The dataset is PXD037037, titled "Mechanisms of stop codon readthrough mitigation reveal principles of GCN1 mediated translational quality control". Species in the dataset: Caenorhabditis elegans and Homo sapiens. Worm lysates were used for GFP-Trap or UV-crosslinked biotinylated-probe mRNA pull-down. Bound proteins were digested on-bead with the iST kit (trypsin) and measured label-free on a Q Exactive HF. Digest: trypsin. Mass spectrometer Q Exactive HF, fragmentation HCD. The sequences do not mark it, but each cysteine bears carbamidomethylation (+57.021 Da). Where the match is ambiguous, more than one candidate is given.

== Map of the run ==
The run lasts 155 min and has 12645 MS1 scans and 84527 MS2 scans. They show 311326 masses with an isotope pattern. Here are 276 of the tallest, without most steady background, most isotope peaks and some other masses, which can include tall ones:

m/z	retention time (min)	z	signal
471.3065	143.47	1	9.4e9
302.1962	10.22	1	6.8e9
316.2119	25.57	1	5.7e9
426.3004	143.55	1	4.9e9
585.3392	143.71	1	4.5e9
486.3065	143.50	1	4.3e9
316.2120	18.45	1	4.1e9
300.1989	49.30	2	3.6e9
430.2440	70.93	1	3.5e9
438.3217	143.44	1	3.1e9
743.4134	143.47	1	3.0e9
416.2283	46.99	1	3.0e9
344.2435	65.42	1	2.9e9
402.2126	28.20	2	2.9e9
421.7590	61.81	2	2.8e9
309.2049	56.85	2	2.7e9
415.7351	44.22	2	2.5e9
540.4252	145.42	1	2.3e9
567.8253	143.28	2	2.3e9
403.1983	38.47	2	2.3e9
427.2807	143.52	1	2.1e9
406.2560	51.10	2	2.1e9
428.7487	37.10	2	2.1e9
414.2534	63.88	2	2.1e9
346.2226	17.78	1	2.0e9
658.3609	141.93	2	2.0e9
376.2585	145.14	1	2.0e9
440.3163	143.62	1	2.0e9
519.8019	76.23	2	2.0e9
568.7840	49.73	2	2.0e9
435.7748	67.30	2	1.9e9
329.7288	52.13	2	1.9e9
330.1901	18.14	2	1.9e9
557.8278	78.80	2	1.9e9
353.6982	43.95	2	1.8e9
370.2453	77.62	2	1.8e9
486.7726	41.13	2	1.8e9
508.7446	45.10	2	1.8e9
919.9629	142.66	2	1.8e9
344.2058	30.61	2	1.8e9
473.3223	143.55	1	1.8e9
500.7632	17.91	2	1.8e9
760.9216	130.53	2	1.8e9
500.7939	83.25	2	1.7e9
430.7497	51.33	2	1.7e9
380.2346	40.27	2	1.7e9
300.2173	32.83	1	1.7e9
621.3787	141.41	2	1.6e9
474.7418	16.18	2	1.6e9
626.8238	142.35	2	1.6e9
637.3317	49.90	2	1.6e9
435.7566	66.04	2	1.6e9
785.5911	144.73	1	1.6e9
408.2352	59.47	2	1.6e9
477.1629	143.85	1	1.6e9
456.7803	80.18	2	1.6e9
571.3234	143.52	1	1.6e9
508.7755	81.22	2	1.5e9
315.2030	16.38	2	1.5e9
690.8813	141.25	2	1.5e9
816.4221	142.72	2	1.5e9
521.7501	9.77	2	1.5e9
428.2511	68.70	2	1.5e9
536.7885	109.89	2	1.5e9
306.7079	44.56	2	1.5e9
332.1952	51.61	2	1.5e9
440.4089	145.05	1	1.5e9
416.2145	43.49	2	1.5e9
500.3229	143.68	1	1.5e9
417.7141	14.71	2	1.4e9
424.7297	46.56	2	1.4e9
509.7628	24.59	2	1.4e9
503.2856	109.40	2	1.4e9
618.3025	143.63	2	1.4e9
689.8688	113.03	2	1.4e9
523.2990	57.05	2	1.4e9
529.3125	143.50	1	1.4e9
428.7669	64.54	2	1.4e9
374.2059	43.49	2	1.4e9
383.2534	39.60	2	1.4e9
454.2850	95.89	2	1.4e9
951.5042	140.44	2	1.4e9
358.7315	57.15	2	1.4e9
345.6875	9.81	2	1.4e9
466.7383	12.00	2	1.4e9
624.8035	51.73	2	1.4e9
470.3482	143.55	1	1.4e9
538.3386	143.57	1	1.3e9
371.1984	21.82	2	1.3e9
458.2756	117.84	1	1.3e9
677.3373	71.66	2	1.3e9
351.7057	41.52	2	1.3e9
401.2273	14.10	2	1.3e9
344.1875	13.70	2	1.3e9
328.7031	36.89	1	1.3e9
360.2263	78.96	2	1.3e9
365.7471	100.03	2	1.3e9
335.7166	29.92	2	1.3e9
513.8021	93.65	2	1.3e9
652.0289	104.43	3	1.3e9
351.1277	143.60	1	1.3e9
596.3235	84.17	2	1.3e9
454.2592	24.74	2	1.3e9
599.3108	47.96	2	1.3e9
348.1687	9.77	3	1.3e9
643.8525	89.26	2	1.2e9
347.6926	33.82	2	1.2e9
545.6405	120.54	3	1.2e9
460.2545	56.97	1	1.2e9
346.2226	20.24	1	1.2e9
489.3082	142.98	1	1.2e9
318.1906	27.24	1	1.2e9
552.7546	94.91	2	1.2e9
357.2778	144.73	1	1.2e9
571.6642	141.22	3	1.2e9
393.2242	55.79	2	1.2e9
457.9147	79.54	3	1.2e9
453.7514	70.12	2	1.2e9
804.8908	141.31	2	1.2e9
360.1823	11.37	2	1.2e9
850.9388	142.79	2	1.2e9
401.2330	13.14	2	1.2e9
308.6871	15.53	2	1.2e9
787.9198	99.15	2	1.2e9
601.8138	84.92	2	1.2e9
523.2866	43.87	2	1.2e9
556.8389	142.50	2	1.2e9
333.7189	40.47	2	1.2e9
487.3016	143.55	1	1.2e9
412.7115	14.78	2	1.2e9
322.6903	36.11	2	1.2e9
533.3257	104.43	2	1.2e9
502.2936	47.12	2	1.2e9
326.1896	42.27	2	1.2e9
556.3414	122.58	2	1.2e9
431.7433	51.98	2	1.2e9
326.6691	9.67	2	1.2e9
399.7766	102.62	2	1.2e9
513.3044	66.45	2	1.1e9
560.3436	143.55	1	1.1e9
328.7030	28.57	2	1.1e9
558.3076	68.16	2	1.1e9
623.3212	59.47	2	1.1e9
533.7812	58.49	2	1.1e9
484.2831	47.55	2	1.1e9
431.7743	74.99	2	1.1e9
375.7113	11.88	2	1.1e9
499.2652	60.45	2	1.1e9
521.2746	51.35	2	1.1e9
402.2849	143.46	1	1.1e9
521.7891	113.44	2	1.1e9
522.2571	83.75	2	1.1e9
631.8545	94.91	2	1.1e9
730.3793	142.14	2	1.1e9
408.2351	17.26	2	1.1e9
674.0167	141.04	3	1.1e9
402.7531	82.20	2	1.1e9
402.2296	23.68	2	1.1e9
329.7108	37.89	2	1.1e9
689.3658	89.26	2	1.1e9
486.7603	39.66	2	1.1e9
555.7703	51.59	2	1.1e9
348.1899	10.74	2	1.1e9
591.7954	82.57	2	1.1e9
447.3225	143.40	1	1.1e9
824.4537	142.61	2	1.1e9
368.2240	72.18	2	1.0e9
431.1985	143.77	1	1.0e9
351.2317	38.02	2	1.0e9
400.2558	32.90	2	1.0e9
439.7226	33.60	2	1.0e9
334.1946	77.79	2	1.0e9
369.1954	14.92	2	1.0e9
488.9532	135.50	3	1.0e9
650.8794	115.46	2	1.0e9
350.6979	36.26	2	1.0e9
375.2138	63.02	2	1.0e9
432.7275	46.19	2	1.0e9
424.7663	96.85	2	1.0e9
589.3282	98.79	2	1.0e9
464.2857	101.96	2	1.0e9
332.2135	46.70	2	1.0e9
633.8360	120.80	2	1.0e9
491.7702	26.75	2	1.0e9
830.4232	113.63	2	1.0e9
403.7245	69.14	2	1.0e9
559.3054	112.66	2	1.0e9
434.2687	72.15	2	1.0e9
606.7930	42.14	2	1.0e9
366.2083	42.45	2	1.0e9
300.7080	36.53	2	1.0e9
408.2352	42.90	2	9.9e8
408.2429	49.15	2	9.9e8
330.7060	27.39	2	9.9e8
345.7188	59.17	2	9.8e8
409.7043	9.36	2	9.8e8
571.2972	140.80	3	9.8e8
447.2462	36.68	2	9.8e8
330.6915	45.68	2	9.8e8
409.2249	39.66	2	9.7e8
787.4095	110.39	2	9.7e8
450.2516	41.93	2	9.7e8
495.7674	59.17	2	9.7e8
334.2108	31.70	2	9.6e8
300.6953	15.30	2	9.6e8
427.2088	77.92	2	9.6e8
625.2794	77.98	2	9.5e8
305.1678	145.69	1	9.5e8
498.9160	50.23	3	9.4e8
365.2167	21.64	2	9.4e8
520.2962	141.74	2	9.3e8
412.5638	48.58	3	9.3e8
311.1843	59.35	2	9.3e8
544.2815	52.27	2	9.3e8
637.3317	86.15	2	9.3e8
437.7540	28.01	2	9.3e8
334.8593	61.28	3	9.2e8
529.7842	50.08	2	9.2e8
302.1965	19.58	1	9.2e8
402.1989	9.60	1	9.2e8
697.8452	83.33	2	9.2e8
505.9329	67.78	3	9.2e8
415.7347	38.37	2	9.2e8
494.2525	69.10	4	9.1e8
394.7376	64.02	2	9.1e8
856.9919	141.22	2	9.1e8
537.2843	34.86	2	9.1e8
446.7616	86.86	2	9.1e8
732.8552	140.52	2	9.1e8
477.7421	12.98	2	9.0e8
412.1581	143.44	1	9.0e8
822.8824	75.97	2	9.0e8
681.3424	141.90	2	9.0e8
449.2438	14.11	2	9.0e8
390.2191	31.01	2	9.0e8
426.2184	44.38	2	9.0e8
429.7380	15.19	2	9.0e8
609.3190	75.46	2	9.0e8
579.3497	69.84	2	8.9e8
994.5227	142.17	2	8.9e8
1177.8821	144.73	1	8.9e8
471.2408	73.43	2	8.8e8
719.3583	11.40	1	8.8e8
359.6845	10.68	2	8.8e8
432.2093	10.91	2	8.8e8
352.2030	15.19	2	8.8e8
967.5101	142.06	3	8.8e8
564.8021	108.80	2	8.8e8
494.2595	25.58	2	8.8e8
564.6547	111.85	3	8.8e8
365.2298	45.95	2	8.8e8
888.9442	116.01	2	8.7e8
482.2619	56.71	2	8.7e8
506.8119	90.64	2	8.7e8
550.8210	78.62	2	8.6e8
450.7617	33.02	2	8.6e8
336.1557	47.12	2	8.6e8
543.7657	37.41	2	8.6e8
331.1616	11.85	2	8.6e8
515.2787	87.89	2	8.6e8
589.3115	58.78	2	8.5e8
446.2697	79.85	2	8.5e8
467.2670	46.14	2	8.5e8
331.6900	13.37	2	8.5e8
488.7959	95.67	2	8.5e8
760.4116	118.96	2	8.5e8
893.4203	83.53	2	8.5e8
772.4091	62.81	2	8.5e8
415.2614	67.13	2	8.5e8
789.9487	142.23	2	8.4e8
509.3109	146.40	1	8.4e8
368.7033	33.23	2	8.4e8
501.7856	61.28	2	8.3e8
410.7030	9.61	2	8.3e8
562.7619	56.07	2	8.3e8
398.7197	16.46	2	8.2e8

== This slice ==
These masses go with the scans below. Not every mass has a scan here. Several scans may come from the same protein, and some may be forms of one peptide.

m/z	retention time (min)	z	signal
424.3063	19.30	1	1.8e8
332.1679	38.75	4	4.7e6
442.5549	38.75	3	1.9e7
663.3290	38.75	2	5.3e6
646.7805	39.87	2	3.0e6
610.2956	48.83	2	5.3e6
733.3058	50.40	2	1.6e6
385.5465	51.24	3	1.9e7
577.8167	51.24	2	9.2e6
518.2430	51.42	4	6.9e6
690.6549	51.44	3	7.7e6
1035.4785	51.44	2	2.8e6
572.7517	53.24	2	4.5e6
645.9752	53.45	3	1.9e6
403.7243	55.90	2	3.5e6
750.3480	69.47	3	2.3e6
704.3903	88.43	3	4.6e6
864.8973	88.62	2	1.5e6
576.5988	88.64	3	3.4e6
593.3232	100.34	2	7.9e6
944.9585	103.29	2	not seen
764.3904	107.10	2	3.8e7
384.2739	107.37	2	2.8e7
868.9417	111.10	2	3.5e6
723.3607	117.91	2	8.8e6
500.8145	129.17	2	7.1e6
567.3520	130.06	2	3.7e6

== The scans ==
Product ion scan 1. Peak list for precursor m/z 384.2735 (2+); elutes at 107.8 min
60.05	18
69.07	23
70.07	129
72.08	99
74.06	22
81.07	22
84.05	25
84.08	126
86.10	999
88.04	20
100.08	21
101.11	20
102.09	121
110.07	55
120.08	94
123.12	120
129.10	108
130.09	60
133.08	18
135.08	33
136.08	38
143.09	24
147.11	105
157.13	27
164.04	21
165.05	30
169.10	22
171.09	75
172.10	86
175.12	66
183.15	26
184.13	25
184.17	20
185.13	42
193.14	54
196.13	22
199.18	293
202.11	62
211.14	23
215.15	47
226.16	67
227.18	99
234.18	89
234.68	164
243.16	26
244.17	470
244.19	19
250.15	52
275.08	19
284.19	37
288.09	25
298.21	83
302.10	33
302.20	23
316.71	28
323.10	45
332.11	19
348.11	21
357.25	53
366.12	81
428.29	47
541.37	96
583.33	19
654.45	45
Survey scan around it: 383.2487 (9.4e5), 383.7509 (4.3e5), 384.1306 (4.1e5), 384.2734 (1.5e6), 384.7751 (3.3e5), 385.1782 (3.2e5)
Assignments:
imm. P 70.07
imm. K-NH3 84.08
imm. L/I 86.10
imm. K 101.11
y1-H2O 129.10
y1-NH3 130.09
y1 147.11
int(LA-CO) 157.13
int(LP-CO) 183.15
int(LA) 185.13
a2 199.18
int(LP) 211.14
y2-H2O 226.16
b2 227.18
y2 244.17
int(LLA) 298.21
y3 357.25
y4 428.29
y5 541.37
y6 654.45
Putative peptide: ILLALPK (prob. 99%)
Protein: PDZ domain-containing protein (CELE_F26F4.2, Q19823)

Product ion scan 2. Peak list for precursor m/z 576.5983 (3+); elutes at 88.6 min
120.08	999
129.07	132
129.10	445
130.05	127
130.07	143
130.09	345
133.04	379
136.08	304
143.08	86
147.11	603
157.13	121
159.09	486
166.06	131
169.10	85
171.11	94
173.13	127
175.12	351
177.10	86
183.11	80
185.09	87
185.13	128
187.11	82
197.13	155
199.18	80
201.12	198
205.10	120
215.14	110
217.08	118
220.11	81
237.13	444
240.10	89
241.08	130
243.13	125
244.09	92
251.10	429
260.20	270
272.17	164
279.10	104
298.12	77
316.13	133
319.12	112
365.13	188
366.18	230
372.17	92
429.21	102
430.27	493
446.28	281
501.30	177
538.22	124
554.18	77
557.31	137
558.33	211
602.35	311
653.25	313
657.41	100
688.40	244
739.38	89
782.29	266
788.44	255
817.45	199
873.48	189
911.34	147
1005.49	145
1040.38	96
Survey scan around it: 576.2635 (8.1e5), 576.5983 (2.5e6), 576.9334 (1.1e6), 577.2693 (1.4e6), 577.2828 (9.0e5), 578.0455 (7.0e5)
Assignments:
y1-H2O 129.10
y1-NH3 130.09
y1 147.11
imm. W 159.09
b2 237.13
y2 260.20
b3 366.18
int(EEI) 372.17
int(IEW) 429.21
y3 446.28
b5 538.22
y4-H2O 557.31
b6 653.25
y5 688.40
b7 782.29
y6 817.45
b8 911.34
b9 1040.38
Putative peptide: VHEGDDEEEIEWIK (prob. 99%)
Protein: Palmitoyltransferase (dhhc-6, G5EFD8)

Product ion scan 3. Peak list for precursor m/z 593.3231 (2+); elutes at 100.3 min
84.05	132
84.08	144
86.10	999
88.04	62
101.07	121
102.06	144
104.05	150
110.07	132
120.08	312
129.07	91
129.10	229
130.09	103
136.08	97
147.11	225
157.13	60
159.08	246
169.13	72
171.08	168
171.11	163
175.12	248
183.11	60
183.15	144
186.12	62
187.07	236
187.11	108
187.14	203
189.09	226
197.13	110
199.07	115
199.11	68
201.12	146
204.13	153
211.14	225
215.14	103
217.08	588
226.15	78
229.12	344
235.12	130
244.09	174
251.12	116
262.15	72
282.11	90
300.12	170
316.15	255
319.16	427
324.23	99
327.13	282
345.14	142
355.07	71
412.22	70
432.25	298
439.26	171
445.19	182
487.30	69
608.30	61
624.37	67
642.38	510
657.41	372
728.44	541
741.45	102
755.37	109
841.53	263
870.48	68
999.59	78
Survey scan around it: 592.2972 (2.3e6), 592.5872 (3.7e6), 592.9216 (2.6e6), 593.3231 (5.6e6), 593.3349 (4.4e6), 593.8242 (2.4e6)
Assignments:
imm. E-H2O 84.05
imm. K-NH3 84.08
imm. L/I 86.10
imm. D 88.04
imm. E 102.06
y1-H2O 129.10
y1-NH3 130.09
y1 147.11
y2-H2O 186.12
y2-NH3 187.11
a2 189.09
b2-H2O 199.07
y2 204.13
b2 217.08
b3 316.15
y3 319.16
int(PII) 324.23
y4 432.25
int(EVPI) 439.26
b4 445.19
y6 642.38
y7 741.45
y8 870.48
Putative peptide: TDVEVPIIN[Deamidated]GK (prob. 99%)
Protein: Clustered mitochondria protein homolog (clu-1, P34466)

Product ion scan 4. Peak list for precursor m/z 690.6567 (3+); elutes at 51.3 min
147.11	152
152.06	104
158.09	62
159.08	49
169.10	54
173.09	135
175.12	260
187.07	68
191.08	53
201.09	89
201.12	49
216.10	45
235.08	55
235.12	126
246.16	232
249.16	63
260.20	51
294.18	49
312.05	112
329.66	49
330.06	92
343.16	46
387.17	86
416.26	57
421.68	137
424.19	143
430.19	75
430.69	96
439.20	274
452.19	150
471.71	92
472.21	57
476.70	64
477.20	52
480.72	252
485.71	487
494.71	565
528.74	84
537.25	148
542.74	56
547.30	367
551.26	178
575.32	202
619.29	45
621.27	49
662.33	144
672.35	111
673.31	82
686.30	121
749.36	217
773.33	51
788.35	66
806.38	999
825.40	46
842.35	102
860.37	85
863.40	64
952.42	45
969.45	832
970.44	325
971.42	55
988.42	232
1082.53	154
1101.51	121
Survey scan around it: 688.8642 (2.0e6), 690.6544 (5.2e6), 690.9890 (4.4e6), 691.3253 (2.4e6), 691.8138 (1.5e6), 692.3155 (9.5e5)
Assignments:
y1-NH3 158.09
a2 173.09
y1 175.12
b2 201.09
int(SQ) 216.10
int(HP) 235.12
b7++ 387.17
y3 416.26
b8-H2O++ 421.68
a4 424.19
b8++ 430.69
b4 452.19
b9-H2O++ 485.71
b9++ 494.71
b10-NH3++ 542.74
y4 547.30
b10++ 551.26
y5 662.33
b6 686.30
y6 749.36
b7 773.33
y7 806.38
b8-H2O 842.35
b8 860.37
y8-NH3 952.42
y8 969.45
b9 988.42
y9 1082.53
b10 1101.51
Putative peptide: AENHPHSSQLYGSDMQIR (prob. 99%)
Protein: Growth hormone-inducible transmembrane protein (CELE_K11H12.8, P91373)

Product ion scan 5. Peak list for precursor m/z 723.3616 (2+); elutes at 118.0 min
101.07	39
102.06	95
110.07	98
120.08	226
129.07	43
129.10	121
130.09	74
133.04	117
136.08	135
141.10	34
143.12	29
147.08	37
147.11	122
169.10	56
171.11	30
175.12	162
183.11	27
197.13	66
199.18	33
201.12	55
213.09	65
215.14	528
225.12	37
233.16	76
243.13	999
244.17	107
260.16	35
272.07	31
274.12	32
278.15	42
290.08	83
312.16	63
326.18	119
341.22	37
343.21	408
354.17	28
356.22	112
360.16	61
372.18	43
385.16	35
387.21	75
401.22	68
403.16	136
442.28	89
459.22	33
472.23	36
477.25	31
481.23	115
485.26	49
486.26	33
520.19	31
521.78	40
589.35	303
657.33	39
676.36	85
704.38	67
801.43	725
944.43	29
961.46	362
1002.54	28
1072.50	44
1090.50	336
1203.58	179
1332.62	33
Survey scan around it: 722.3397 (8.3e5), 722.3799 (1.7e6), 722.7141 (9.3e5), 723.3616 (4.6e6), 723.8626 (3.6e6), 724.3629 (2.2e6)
Assignments:
imm. E 102.06
imm. F 120.08
imm. C(cam) 133.04
int(PA-CO) 141.10
int(PA) 169.10
y1 175.12
int(VP) 197.13
int(PD) 213.09
a2 215.14
b2-H2O 225.12
b2 243.13
int(EC-H2O) 272.07
int(EC) 290.08
y3-NH3 326.18
y3 343.21
int(EIE-H2O) 354.17
b3 356.22
int(PDF) 360.16
int(EIE) 372.18
int(IEC-H2O) 385.16
y7++ 401.22
int(IEC) 403.16
y4 442.28
int(PDFV) 459.22
y8-H2O++ 472.23
y8++ 481.23
b4 485.26
int(CPDF) 520.19
y5 589.35
y6 704.38
y7 801.43
y8-NH3 944.43
y8 961.46
y9-H2O 1072.50
y9 1090.50
y10 1203.58
y11 1332.62
Putative peptide: LEIECPDFVPAR (prob. 99%)
Protein: PDZ domain-containing protein (CELE_F26F4.2, Q19823)

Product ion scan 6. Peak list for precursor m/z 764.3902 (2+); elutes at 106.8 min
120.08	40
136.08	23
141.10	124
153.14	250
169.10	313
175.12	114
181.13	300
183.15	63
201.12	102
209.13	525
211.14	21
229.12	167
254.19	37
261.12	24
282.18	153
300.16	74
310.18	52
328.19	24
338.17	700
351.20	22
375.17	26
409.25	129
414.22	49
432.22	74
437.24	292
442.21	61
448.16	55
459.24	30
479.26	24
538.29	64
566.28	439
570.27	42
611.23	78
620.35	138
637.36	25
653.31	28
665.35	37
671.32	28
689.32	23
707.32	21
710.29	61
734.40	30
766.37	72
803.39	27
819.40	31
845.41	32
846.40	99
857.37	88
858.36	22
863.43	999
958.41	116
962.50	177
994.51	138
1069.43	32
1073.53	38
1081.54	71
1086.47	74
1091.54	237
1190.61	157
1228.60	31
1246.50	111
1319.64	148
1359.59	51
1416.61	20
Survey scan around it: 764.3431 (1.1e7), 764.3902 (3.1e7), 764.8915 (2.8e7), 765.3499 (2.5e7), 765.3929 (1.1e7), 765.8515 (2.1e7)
Assignments:
imm. F 120.08
imm. Y 136.08
y1 175.12
a2 201.12
b2 229.12
b3 300.16
y6 620.35
y7 734.40
y9 994.51
y10 1081.54
Putative peptide: DIAFSPYNPPPGPR (prob. 75%)
Protein: Clustered mitochondria protein homolog (clu-1, P34466), if the peptide is right

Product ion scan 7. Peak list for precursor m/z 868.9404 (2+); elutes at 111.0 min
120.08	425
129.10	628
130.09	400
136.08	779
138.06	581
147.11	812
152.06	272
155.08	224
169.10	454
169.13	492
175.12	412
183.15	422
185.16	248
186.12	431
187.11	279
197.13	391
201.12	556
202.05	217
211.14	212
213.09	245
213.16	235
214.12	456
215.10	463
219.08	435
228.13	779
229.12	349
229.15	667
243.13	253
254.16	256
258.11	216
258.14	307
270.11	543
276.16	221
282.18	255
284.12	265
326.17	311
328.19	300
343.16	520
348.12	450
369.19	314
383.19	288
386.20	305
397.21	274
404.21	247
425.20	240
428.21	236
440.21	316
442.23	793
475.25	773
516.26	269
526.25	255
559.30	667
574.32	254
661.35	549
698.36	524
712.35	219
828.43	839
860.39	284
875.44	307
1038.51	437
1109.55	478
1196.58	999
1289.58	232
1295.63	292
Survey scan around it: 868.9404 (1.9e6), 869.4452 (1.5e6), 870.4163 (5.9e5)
Assignments:
y1-H2O 129.10
y1-NH3 130.09
imm. Y 136.08
y1 147.11
a2 187.11
b2 215.10
y2-H2O 258.14
y2 276.16
b3 328.19
int(DIN) 343.16
y3-H2O 386.20
y3 404.21
b4-NH3 425.20
int(VAQE) 428.21
b4 442.23
y4 475.25
y5 574.32
y6 661.35
y8 875.44
y9 1038.51
y10 1109.55
y11 1196.58
y12 1295.63
Putative peptide: VDINVSAYDVSVAQEK (prob. 99%)
Protein: Delta(6)-fatty-acid desaturase fat-3 (fat-3, Q23221)
Probably co-isolated: AM[Oxidation]EVLDSFDSVTYDK, 2+, precursor 868.39. Ions: b2 219.08, b3 348.12, y4 526.25, y6 712.35, y11 1289.58

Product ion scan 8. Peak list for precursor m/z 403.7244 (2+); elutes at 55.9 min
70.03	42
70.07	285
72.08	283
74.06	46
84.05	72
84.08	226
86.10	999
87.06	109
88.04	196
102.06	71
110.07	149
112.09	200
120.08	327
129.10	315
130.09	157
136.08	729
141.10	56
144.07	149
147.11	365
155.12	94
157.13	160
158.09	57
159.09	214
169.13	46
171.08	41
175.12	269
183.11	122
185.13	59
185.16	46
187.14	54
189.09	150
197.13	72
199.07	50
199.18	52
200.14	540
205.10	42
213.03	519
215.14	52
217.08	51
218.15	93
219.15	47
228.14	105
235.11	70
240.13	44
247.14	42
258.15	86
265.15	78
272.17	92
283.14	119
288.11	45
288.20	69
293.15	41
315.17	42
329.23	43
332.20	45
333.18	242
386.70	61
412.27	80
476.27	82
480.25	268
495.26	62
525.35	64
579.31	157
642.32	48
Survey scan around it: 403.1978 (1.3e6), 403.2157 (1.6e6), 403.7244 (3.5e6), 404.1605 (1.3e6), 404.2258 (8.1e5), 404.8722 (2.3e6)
Assignments:
imm. V 72.08
imm. E-H2O 84.05
imm. K-NH3 84.08
imm. L/I 86.10
a1 87.06
imm. E 102.06
imm. F 120.08
y1-H2O 129.10
y1-NH3 130.09
y1 147.11
a2 200.14
b2 228.14
y2-H2O 258.15
y3-H2O 315.17
y3 333.18
y4 480.25
y5 579.31
b6-H2O 642.32
Putative peptide: NLVFGEK (prob. 95%)
Protein: Clustered mitochondria protein homolog (clu-1, P34466)

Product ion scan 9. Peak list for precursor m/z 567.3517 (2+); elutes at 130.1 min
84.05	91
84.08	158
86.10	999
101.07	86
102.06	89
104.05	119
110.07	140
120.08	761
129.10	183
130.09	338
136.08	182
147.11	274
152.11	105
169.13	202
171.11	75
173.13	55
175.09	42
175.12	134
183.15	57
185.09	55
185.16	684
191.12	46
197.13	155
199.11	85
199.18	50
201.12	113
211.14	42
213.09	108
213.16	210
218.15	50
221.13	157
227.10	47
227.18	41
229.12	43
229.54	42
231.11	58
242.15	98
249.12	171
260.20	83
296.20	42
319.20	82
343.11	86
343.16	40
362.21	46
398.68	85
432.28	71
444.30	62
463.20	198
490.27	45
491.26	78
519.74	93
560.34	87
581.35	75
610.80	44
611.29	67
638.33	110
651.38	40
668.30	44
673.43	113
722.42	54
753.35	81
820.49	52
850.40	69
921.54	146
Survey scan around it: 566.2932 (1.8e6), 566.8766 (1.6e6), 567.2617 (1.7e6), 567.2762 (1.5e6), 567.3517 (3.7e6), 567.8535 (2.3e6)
Assignments:
imm. Q-NH3 84.05
imm. K-NH3 84.08
imm. L/I 86.10
imm. Q 101.07
imm. F 120.08
y1-H2O 129.10
y1-NH3 130.09
y1 147.11
a2 185.16
y2-NH3 201.12
b2 213.16
y2 218.15
int(TF-CO) 221.13
int(TF-H2O) 231.11
int(IQ) 242.15
int(TF) 249.12
b3-H2O 296.20
y3 319.20
int(TFI) 362.21
y4 432.28
int(TFIQ) 490.27
y5 560.34
y6 673.43
y7 820.49
y8 921.54
Putative peptide: LVTFIQLTAK (prob. 99%)
Protein: Clustered mitochondria protein homolog (clu-1, P34466)
Probably co-isolated: FANEVAAFPDFGTTGR, 3+, precursor 567.28. Ions: y1 175.12, y5 491.26, y6 638.33, y7 753.35, y8 850.40

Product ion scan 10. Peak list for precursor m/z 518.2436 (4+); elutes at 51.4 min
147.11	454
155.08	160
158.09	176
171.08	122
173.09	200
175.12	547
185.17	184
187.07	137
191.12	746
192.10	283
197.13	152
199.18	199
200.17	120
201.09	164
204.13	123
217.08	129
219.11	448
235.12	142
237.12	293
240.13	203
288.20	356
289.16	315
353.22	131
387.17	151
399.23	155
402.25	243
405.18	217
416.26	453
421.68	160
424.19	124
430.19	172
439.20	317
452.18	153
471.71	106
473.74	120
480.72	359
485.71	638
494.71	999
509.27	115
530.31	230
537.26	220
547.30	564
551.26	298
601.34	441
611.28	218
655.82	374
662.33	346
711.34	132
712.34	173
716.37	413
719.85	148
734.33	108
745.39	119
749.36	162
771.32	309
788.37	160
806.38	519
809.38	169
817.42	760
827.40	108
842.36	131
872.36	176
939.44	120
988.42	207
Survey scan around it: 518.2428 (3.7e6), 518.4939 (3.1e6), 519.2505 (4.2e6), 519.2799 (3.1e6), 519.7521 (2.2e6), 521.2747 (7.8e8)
Same neutral mass as scan 4, at another charge and at about the same time. Shared peaks include scan 4's b9++, b10++, y1, y3, y4, y5, y6 and y7.
Assignments:
y1-NH3 158.09
a2 173.09
y1 175.12
b2 201.09
y2 288.20
b7++ 387.17
y3-NH3 399.23
y3 416.26
b8-H2O++ 421.68
a4 424.19
b4 452.18
b9-H2O++ 485.71
b9++ 494.71
y4 547.30
b10++ 551.26
y5 662.33
y6 749.36
y7-H2O 788.37
y7 806.38
b8-H2O 842.36
b9 988.42
Putative peptide: AENHPHSSQLYGSDMQIR (prob. 99%)
Protein: Growth hormone-inducible transmembrane protein (CELE_K11H12.8, P91373)

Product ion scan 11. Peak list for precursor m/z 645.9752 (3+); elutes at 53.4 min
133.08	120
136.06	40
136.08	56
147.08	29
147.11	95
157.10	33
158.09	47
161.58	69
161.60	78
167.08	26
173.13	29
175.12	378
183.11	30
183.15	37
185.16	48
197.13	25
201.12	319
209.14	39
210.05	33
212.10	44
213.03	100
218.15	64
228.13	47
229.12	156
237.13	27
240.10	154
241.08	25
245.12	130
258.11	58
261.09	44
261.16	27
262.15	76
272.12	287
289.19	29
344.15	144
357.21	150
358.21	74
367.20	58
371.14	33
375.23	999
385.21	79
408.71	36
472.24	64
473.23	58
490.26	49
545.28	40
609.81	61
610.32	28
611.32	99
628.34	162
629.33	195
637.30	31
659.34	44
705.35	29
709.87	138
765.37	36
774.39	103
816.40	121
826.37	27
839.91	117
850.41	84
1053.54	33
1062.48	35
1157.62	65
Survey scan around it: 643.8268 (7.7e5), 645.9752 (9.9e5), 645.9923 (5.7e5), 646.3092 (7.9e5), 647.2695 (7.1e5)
Assignments:
y1 147.11
y2-NH3 201.12
y2 218.15
b2-H2O 240.10
b2-NH3 241.08
b2 258.11
y3 289.19
y4-H2O 358.21
b3-H2O 371.14
y11++ 545.28
y12++ 609.81
y13++ 659.34
y8 705.35
y14++ 709.87
y15-H2O++ 765.37
y15++ 774.39
y16++ 839.91
Putative peptide: EQMETVEIRN[Deamidated]GSNASAAK (prob. 95%)
Protein: PDZ domain-containing protein (CELE_F26F4.2, Q19823)

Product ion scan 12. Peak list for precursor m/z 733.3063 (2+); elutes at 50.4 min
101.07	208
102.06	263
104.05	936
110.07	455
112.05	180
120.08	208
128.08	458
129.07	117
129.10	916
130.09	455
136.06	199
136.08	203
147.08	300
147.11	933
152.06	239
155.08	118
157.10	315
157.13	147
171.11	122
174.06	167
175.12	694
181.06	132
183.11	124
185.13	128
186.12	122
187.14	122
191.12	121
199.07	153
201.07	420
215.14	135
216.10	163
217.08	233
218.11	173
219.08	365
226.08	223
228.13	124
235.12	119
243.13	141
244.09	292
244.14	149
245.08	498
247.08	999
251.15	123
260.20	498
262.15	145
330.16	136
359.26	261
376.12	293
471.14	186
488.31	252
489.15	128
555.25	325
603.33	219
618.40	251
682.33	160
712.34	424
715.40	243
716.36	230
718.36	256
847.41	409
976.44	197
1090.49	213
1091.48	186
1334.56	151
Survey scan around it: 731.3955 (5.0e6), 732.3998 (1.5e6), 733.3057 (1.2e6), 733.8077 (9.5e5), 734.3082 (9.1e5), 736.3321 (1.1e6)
Assignments:
imm. E 102.06
imm. M 104.05
y1-H2O 129.10
y1-NH3 130.09
y1 147.11
a2 219.08
b2 247.08
y2 260.20
y3 359.26
b3 376.12
y4 488.31
int(EEDD) 489.15
y5 603.33
y6 718.36
y7 847.41
y8 976.44
y9 1090.49
y11 1334.56
Putative peptide: MDENEEDDEVIK (prob. 99%)
Protein: Small integral membrane protein 15 (CELE_M110.10, D7SFL9)

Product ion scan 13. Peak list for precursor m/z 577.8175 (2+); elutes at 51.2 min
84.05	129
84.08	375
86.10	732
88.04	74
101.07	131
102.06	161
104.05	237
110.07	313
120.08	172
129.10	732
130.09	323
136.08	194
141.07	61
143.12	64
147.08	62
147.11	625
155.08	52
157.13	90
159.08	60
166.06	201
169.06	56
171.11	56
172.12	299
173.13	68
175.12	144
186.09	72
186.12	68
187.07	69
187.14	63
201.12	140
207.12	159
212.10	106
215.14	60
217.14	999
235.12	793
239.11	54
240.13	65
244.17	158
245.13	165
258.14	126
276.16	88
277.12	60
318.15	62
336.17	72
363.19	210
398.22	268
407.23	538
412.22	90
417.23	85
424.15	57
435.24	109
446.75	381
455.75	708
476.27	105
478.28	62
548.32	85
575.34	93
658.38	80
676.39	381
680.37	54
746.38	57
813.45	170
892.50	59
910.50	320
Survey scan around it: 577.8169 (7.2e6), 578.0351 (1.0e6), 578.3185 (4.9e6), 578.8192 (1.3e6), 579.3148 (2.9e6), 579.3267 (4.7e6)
Assignments:
imm. E-H2O 84.05
imm. K-NH3 84.08
imm. L/I 86.10
imm. E 102.06
imm. M 104.05
imm. H 110.07
y1-H2O 129.10
y1-NH3 130.09
y1 147.11
int(TV-CO) 173.13
int(TV) 201.12
int(PH-CO) 207.12
a2 217.14
int(PH) 235.12
int(HT) 239.11
b2 245.13
y2-H2O 258.14
y2 276.16
int(PHT) 336.17
y3 363.19
y7-H2O++ 398.22
y7++ 407.23
int(PHTV) 435.24
y8-H2O++ 446.75
y8++ 455.75
y4 476.27
int(PHTVI) 548.32
y5 575.34
y6-H2O 658.38
y6 676.39
y7 813.45
y8 910.50
Putative peptide: MLPHTVISEK (prob. 99%)
Protein: Clustered mitochondria protein homolog (clu-1, P34466)

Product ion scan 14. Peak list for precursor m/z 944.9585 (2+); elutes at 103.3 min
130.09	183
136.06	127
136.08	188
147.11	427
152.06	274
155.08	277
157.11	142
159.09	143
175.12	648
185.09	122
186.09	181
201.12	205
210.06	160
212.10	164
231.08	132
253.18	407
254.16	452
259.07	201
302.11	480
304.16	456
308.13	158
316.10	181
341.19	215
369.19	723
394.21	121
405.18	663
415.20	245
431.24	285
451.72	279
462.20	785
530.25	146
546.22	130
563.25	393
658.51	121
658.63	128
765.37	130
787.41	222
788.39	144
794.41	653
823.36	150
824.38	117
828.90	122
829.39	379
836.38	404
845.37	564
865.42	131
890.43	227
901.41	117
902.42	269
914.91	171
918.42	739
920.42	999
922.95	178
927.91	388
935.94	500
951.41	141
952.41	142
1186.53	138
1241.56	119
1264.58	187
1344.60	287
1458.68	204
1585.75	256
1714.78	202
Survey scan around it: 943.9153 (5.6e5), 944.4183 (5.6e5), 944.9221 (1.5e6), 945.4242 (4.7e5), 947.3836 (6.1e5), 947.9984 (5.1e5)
Assignments:
y1-H2O 157.11
imm. W 159.09
y1 175.12
b2 302.11
y2 304.16
b3 415.20
y4 530.25
y6 787.41
y14++ 794.41
y7 902.42
y10-NH3 1186.53
y12-NH3 1344.60
b14 1585.75
b15 1714.78
Putative peptide: WDIISASVDDRTPEER (prob. 90%)
Protein: Glutamate--cysteine ligase (gcs-1, Q20117)

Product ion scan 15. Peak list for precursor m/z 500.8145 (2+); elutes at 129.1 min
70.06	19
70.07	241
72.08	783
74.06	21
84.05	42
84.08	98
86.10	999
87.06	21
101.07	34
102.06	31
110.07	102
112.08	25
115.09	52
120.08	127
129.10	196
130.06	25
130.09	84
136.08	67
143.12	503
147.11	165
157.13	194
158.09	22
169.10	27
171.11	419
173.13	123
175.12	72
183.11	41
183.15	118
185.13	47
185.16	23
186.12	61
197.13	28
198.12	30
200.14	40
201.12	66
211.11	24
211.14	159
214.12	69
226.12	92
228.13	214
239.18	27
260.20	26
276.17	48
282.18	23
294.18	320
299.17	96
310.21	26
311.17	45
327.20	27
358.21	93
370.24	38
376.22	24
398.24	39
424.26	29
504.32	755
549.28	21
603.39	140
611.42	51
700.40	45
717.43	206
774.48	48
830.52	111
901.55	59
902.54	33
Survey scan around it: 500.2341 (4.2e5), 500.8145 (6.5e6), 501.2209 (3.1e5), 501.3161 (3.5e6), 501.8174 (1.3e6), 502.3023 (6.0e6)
Assignments:
imm. P 70.07
imm. V 72.08
imm. K-NH3 84.08
imm. L/I 86.10
imm. N 87.06
imm. F 120.08
y1-H2O 129.10
y1-NH3 130.09
a2 143.12
y1 147.11
int(AI-CO) 157.13
b2 171.11
int(PI-CO) 183.15
int(AI) 185.13
int(NV-CO) 186.12
int(VP) 197.13
int(IN-CO) 200.14
int(PI) 211.14
int(NV) 214.12
int(IN) 228.13
y2-H2O 276.17
y2 294.18
int(AIN) 299.17
int(VPI) 310.21
int(NVP) 311.17
int(INV) 327.20
int(PIF) 358.21
a4 370.24
b4 398.24
int(INVP) 424.26
y4 504.32
y5 603.39
y6-NH3 700.40
y6 717.43
y7 830.52
y8 901.55
Putative peptide: VAINVPIFK (prob. 99%)
Protein: Glutamate--cysteine ligase (gcs-1, Q20117)

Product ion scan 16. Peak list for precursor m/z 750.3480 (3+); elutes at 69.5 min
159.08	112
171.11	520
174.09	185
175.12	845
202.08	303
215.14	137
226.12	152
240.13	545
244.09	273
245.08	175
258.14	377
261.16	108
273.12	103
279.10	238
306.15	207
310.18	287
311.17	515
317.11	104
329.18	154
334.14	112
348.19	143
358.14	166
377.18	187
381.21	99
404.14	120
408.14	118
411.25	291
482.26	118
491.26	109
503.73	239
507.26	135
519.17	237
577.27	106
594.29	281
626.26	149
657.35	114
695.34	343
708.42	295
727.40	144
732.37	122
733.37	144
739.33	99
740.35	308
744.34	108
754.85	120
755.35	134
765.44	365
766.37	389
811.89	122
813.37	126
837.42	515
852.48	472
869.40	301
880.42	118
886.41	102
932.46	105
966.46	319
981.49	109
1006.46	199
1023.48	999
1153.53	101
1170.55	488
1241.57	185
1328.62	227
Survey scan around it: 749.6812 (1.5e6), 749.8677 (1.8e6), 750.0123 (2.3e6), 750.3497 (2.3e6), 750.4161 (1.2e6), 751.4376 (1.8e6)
Assignments:
a2 174.09
b2 202.08
y2 310.18
b3 317.11
y3 381.21
y4-H2O 491.26
y9++ 503.73
y10++ 577.27
b6 626.26
b7 739.33
y7 740.35
y13++ 754.85
y13++ isotope 755.35
y8 869.40
b8 886.41
y9 1006.46
b9 1023.48
y10 1153.53
b11 1241.57
Putative peptide: NSDATHIFHAFHEGSSQAYK via the M+2 peak (prob. 99%)
Protein: Delta(6)-fatty-acid desaturase fat-3 (fat-3, Q23221)

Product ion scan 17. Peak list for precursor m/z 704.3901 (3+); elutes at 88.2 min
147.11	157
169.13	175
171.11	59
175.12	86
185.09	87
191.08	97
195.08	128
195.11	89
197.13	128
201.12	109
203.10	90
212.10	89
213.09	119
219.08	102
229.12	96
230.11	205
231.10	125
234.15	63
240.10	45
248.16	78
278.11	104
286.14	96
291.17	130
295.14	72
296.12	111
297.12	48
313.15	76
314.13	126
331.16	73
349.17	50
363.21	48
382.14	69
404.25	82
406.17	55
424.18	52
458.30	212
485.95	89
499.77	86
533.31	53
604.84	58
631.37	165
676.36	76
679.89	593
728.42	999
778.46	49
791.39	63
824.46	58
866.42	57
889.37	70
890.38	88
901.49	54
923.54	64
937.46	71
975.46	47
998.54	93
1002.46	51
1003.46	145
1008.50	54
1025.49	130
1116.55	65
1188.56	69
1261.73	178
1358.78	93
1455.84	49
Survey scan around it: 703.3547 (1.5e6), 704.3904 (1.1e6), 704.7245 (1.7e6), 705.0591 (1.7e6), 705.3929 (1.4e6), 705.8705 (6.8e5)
Assignments:
y1 147.11
int(PV-CO) 169.13
int(AV) 171.11
int(PP) 195.11
int(PV) 197.13
int(VT) 201.12
a2 203.10
int(TQ-H2O) 212.10
b2-H2O 213.09
int(TQ) 230.11
b2 231.10
y2 248.16
int(TTQ-H2O) 313.15
b3-H2O 314.13
int(TTQ) 331.16
int(PPPA) 363.21
y4 458.30
int(PPPAAV) 533.31
y12++ 631.37
y13++ 679.89
y14++ 728.42
y7 824.46
y12 1261.73
y13 1358.78
y14 1455.84
Putative peptide: ETTQPVPPPAAVVTHQPITK (prob. 90%)
Protein: SH3 domain-containing protein (eps-8, A0A4V6M3U0)

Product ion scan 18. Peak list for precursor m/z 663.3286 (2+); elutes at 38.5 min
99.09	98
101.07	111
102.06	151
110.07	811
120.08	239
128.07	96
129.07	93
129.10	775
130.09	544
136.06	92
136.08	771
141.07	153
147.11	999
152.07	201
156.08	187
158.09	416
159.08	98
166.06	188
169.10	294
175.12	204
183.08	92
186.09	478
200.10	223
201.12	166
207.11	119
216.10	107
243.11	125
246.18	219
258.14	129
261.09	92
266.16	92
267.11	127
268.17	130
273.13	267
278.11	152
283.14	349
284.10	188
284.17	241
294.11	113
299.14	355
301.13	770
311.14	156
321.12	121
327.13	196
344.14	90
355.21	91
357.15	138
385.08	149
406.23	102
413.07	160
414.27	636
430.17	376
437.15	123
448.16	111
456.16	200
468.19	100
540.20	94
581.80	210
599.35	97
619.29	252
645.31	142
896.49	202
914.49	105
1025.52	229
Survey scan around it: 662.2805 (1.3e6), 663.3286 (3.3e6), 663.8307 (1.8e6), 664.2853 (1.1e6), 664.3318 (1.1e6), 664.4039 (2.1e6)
Assignments:
imm. E 102.06
imm. H 110.07
y1-H2O 129.10
y1-NH3 130.09
imm. Y 136.08
y1 147.11
y2-H2O 266.16
a2 273.13
y2 284.17
b2 301.13
y3 355.21
b3 430.17
y10++ 581.80
y8 896.49
y9 1025.52
Putative peptide: YHELLEDAAHK (prob. 99%)
Protein: Clustered mitochondria protein homolog (clu-1, P34466)

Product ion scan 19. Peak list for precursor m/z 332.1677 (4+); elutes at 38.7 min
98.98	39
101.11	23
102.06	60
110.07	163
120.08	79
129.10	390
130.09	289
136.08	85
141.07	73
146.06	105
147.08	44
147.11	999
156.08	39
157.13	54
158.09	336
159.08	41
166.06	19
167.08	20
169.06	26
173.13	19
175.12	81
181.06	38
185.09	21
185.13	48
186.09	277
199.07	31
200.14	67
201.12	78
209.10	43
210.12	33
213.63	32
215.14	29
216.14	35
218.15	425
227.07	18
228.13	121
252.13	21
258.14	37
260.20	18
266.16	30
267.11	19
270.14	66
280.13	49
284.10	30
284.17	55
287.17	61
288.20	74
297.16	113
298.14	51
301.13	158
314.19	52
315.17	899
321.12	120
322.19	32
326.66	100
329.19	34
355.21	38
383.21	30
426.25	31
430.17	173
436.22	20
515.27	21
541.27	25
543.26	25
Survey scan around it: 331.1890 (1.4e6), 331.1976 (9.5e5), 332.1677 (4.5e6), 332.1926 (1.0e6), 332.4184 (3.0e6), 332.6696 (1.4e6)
Same neutral mass as scan 18, in a different charge state and at about the same time. Recurring here: that scan's b2, b3, y1, y2 and y3.
Assignments:
imm. K 101.11
imm. E 102.06
imm. H 110.07
y1-H2O 129.10
y1-NH3 130.09
imm. Y 136.08
y1 147.11
y4++ 213.63
y2-H2O 266.16
y2 284.17
b2 301.13
y6-H2O++ 326.66
y3 355.21
y4 426.25
b3 430.17
y5 541.27
b4 543.26
Putative peptide: YHELLEDAAHK (prob. 99%)
Protein: Clustered mitochondria protein homolog (clu-1, P34466)

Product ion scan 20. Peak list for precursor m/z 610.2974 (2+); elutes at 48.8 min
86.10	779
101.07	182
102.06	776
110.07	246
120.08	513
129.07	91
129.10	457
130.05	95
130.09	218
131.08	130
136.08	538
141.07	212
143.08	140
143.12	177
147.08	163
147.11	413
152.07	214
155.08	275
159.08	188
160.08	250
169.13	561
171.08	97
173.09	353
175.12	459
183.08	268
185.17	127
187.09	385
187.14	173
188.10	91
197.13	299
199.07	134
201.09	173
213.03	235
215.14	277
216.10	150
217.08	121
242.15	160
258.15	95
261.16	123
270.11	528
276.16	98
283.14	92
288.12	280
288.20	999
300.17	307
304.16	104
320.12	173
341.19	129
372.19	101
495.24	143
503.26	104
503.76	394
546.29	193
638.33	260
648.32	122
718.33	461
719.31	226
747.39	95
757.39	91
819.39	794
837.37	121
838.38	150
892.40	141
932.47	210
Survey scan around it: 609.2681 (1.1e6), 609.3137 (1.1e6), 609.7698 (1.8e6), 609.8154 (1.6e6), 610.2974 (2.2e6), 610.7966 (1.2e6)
Assignments:
imm. L/I 86.10
imm. E 102.06
a2 131.08
b2-H2O 141.07
b2 159.08
y1 175.12
b3-H2O 270.11
b3 288.12
y2 288.20
y4 546.29
y6 718.33
y7 819.39
y8 932.47
Putative peptide: ASEITGDEELR (prob. 99%)
Protein: Solute carrier family 40 member (fpn-1.1, Q8IA95)

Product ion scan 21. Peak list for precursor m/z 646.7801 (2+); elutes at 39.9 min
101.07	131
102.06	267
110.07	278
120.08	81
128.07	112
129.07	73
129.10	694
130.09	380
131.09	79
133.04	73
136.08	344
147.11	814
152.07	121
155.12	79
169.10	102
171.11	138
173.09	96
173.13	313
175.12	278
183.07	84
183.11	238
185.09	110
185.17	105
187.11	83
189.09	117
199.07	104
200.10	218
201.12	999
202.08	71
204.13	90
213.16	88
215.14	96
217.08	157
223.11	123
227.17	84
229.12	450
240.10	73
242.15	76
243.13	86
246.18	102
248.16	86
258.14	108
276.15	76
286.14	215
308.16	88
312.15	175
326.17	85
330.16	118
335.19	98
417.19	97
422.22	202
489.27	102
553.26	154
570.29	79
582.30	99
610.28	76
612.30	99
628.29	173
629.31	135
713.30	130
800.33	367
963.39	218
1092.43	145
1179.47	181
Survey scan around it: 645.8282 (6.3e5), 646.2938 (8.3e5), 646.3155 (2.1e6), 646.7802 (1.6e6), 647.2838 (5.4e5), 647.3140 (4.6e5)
Assignments:
imm. E 102.06
y1-H2O 129.10
y1-NH3 130.09
imm. C(cam) 133.04
imm. Y 136.08
y1 147.11
a2 173.13
b2-H2O 183.11
int(ST) 189.09
int(SE-H2O) 199.07
b2 201.12
int(SE) 217.08
y2 248.16
b3-H2O 312.15
b3 330.16
y3 335.19
y4 422.22
y5 553.26
y6 713.30
y7 800.33
y8 963.39
y9 1092.43
y10 1179.47
Putative peptide: LSEYSCMSSTK (prob. 99%)
Protein: PDZ domain-containing protein (CELE_F26F4.2, Q19823)

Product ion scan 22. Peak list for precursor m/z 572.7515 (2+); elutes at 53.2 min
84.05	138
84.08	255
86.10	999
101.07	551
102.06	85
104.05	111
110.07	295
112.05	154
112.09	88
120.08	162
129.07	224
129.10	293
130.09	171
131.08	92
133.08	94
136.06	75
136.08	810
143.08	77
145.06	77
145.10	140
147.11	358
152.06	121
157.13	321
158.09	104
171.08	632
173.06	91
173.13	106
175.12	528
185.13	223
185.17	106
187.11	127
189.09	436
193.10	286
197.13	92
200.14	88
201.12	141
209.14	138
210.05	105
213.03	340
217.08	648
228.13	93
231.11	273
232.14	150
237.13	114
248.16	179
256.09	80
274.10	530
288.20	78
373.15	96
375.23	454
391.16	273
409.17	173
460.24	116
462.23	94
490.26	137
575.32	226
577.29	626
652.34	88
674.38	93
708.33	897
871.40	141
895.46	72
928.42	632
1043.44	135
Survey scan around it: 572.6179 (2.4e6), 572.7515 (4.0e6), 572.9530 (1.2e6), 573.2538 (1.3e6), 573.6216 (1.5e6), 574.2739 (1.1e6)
Assignments:
imm. L/I 86.10
imm. M 104.05
imm. R-NH3 112.09
imm. Y 136.08
int(DG-CO) 145.06
y1-NH3 158.09
int(DG) 173.06
int(SL-CO) 173.13
y1 175.12
a2 189.09
int(SL) 201.12
b2 217.08
b3-H2O 256.09
b3 274.10
y2 288.20
y3 375.23
y4 490.26
y5 577.29
y6 708.33
y7 871.40
y8 928.42
y9 1043.44
Putative peptide: TDGYMSDSLR (prob. 99%)
Protein: Clustered mitochondria protein homolog (clu-1, P34466)

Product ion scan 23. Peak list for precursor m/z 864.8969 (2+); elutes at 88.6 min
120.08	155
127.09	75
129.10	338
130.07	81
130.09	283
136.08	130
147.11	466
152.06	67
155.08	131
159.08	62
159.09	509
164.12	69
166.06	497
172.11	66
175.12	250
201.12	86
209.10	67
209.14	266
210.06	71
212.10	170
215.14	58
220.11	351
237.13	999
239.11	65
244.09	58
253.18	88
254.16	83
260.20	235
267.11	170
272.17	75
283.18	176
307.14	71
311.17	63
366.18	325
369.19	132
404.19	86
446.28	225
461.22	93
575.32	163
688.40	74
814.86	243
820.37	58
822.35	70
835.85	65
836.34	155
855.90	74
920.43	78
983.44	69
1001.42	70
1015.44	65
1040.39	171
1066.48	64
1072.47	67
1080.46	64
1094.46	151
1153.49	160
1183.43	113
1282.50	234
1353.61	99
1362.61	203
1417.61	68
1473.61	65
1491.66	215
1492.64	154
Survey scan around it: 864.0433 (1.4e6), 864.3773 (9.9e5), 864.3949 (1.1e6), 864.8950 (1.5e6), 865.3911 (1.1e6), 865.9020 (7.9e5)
Assignments:
y1-H2O 129.10
y1-NH3 130.09
y1 147.11
imm. W 159.09
a2 209.14
b2 237.13
int(HE-CO) 239.11
y2 260.20
int(HE) 267.11
b3 366.18
y3 446.28
y4 575.32
y5 688.40
y13++ 814.86
b9 1040.39
b11 1282.50
y11 1362.61
y12 1491.66
Putative peptide: VHEGDDEEEIEWIK via the M+1 peak (prob. 99%)
Protein: Palmitoyltransferase (dhhc-6, G5EFD8)

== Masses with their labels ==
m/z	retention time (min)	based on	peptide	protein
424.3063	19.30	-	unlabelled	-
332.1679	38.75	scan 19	YHELLEDAAHK	clu-1
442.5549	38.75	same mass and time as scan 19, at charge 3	YHELLEDAAHK	clu-1
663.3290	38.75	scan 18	YHELLEDAAHK	clu-1
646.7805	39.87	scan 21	LSEYSCMSSTK	PDZ domain-containing protein (Q19823)
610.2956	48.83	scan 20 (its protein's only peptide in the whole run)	ASEITGDEELR	fpn-1.1 (rests on one peptide)
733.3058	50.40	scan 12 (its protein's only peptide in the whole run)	MDENEEDDEVIK	Small integral membrane protein 15 (D7SFL9) (rests on one peptide)
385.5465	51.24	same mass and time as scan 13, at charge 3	MLPHTVISEK	clu-1
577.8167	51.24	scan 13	MLPHTVISEK	clu-1
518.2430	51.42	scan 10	AENHPHSSQLYGSDMQIR	Growth hormone-inducible transmembrane protein (P91373)
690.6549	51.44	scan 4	AENHPHSSQLYGSDMQIR	Growth hormone-inducible transmembrane protein (P91373)
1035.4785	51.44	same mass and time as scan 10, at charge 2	AENHPHSSQLYGSDMQIR	Growth hormone-inducible transmembrane protein (P91373)
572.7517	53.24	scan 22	TDGYMSDSLR	clu-1
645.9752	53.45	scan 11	EQMETVEIRN[Deamidated]GSNASAAK	PDZ domain-containing protein (Q19823)
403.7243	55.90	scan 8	NLVFGEK	clu-1
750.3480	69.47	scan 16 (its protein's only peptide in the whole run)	NSDATHIFHAFHEGSSQAYK via the M+2 peak	fat-3 (rests on one peptide)
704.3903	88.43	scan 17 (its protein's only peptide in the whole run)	ETTQPVPPPAAVVTHQPITK	eps-8 (rests on one peptide)
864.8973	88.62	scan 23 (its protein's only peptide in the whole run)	VHEGDDEEEIEWIK via the M+1 peak	dhhc-6 (rests on one peptide)
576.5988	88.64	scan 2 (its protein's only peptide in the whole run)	VHEGDDEEEIEWIK	dhhc-6 (rests on one peptide)
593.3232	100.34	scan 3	TDVEVPIIN[Deamidated]GK	clu-1
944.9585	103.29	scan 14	WDIISASVDDRTPEER	gcs-1
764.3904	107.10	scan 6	DIAFSPYNPPPGPR (uncertain)	clu-1, if the peptide is right
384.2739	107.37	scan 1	ILLALPK	PDZ domain-containing protein (Q19823)
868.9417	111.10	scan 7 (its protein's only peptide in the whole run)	VDINVSAYDVSVAQEK	fat-3 (rests on one peptide)
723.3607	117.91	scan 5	LEIECPDFVPAR	PDZ domain-containing protein (Q19823)
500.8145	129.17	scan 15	VAINVPIFK	gcs-1
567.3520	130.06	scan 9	LVTFIQLTAK	clu-1

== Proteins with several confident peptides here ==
- Scans 1, 5, 11 and 21: 4 peptides of PDZ domain-containing protein (CELE_F26F4.2, Q19823). These scans cover residues 25-31, 88-116 and 159-170 of its 181 residues.
- Scans 3, 8, 9, 13, 18, 19 and 22: 6 peptides of Clustered mitochondria protein homolog (clu-1, P34466). These scans cover residues 9-19, 324-333, 516-526, 529-538, 617-626 and 1062-1068 of its 1247 residues. Scan 6 may belong here too.
- Scans 7 and 16: 2 peptides of Delta(6)-fatty-acid desaturase fat-3 (fat-3, Q23221). These scans cover residues 40-59 and 85-100 of its 443 residues.
- Scans 14 and 15: 2 peptides of Glutamate--cysteine ligase (gcs-1, Q20117). These scans cover residues 204-212 and 302-317 of its 654 residues.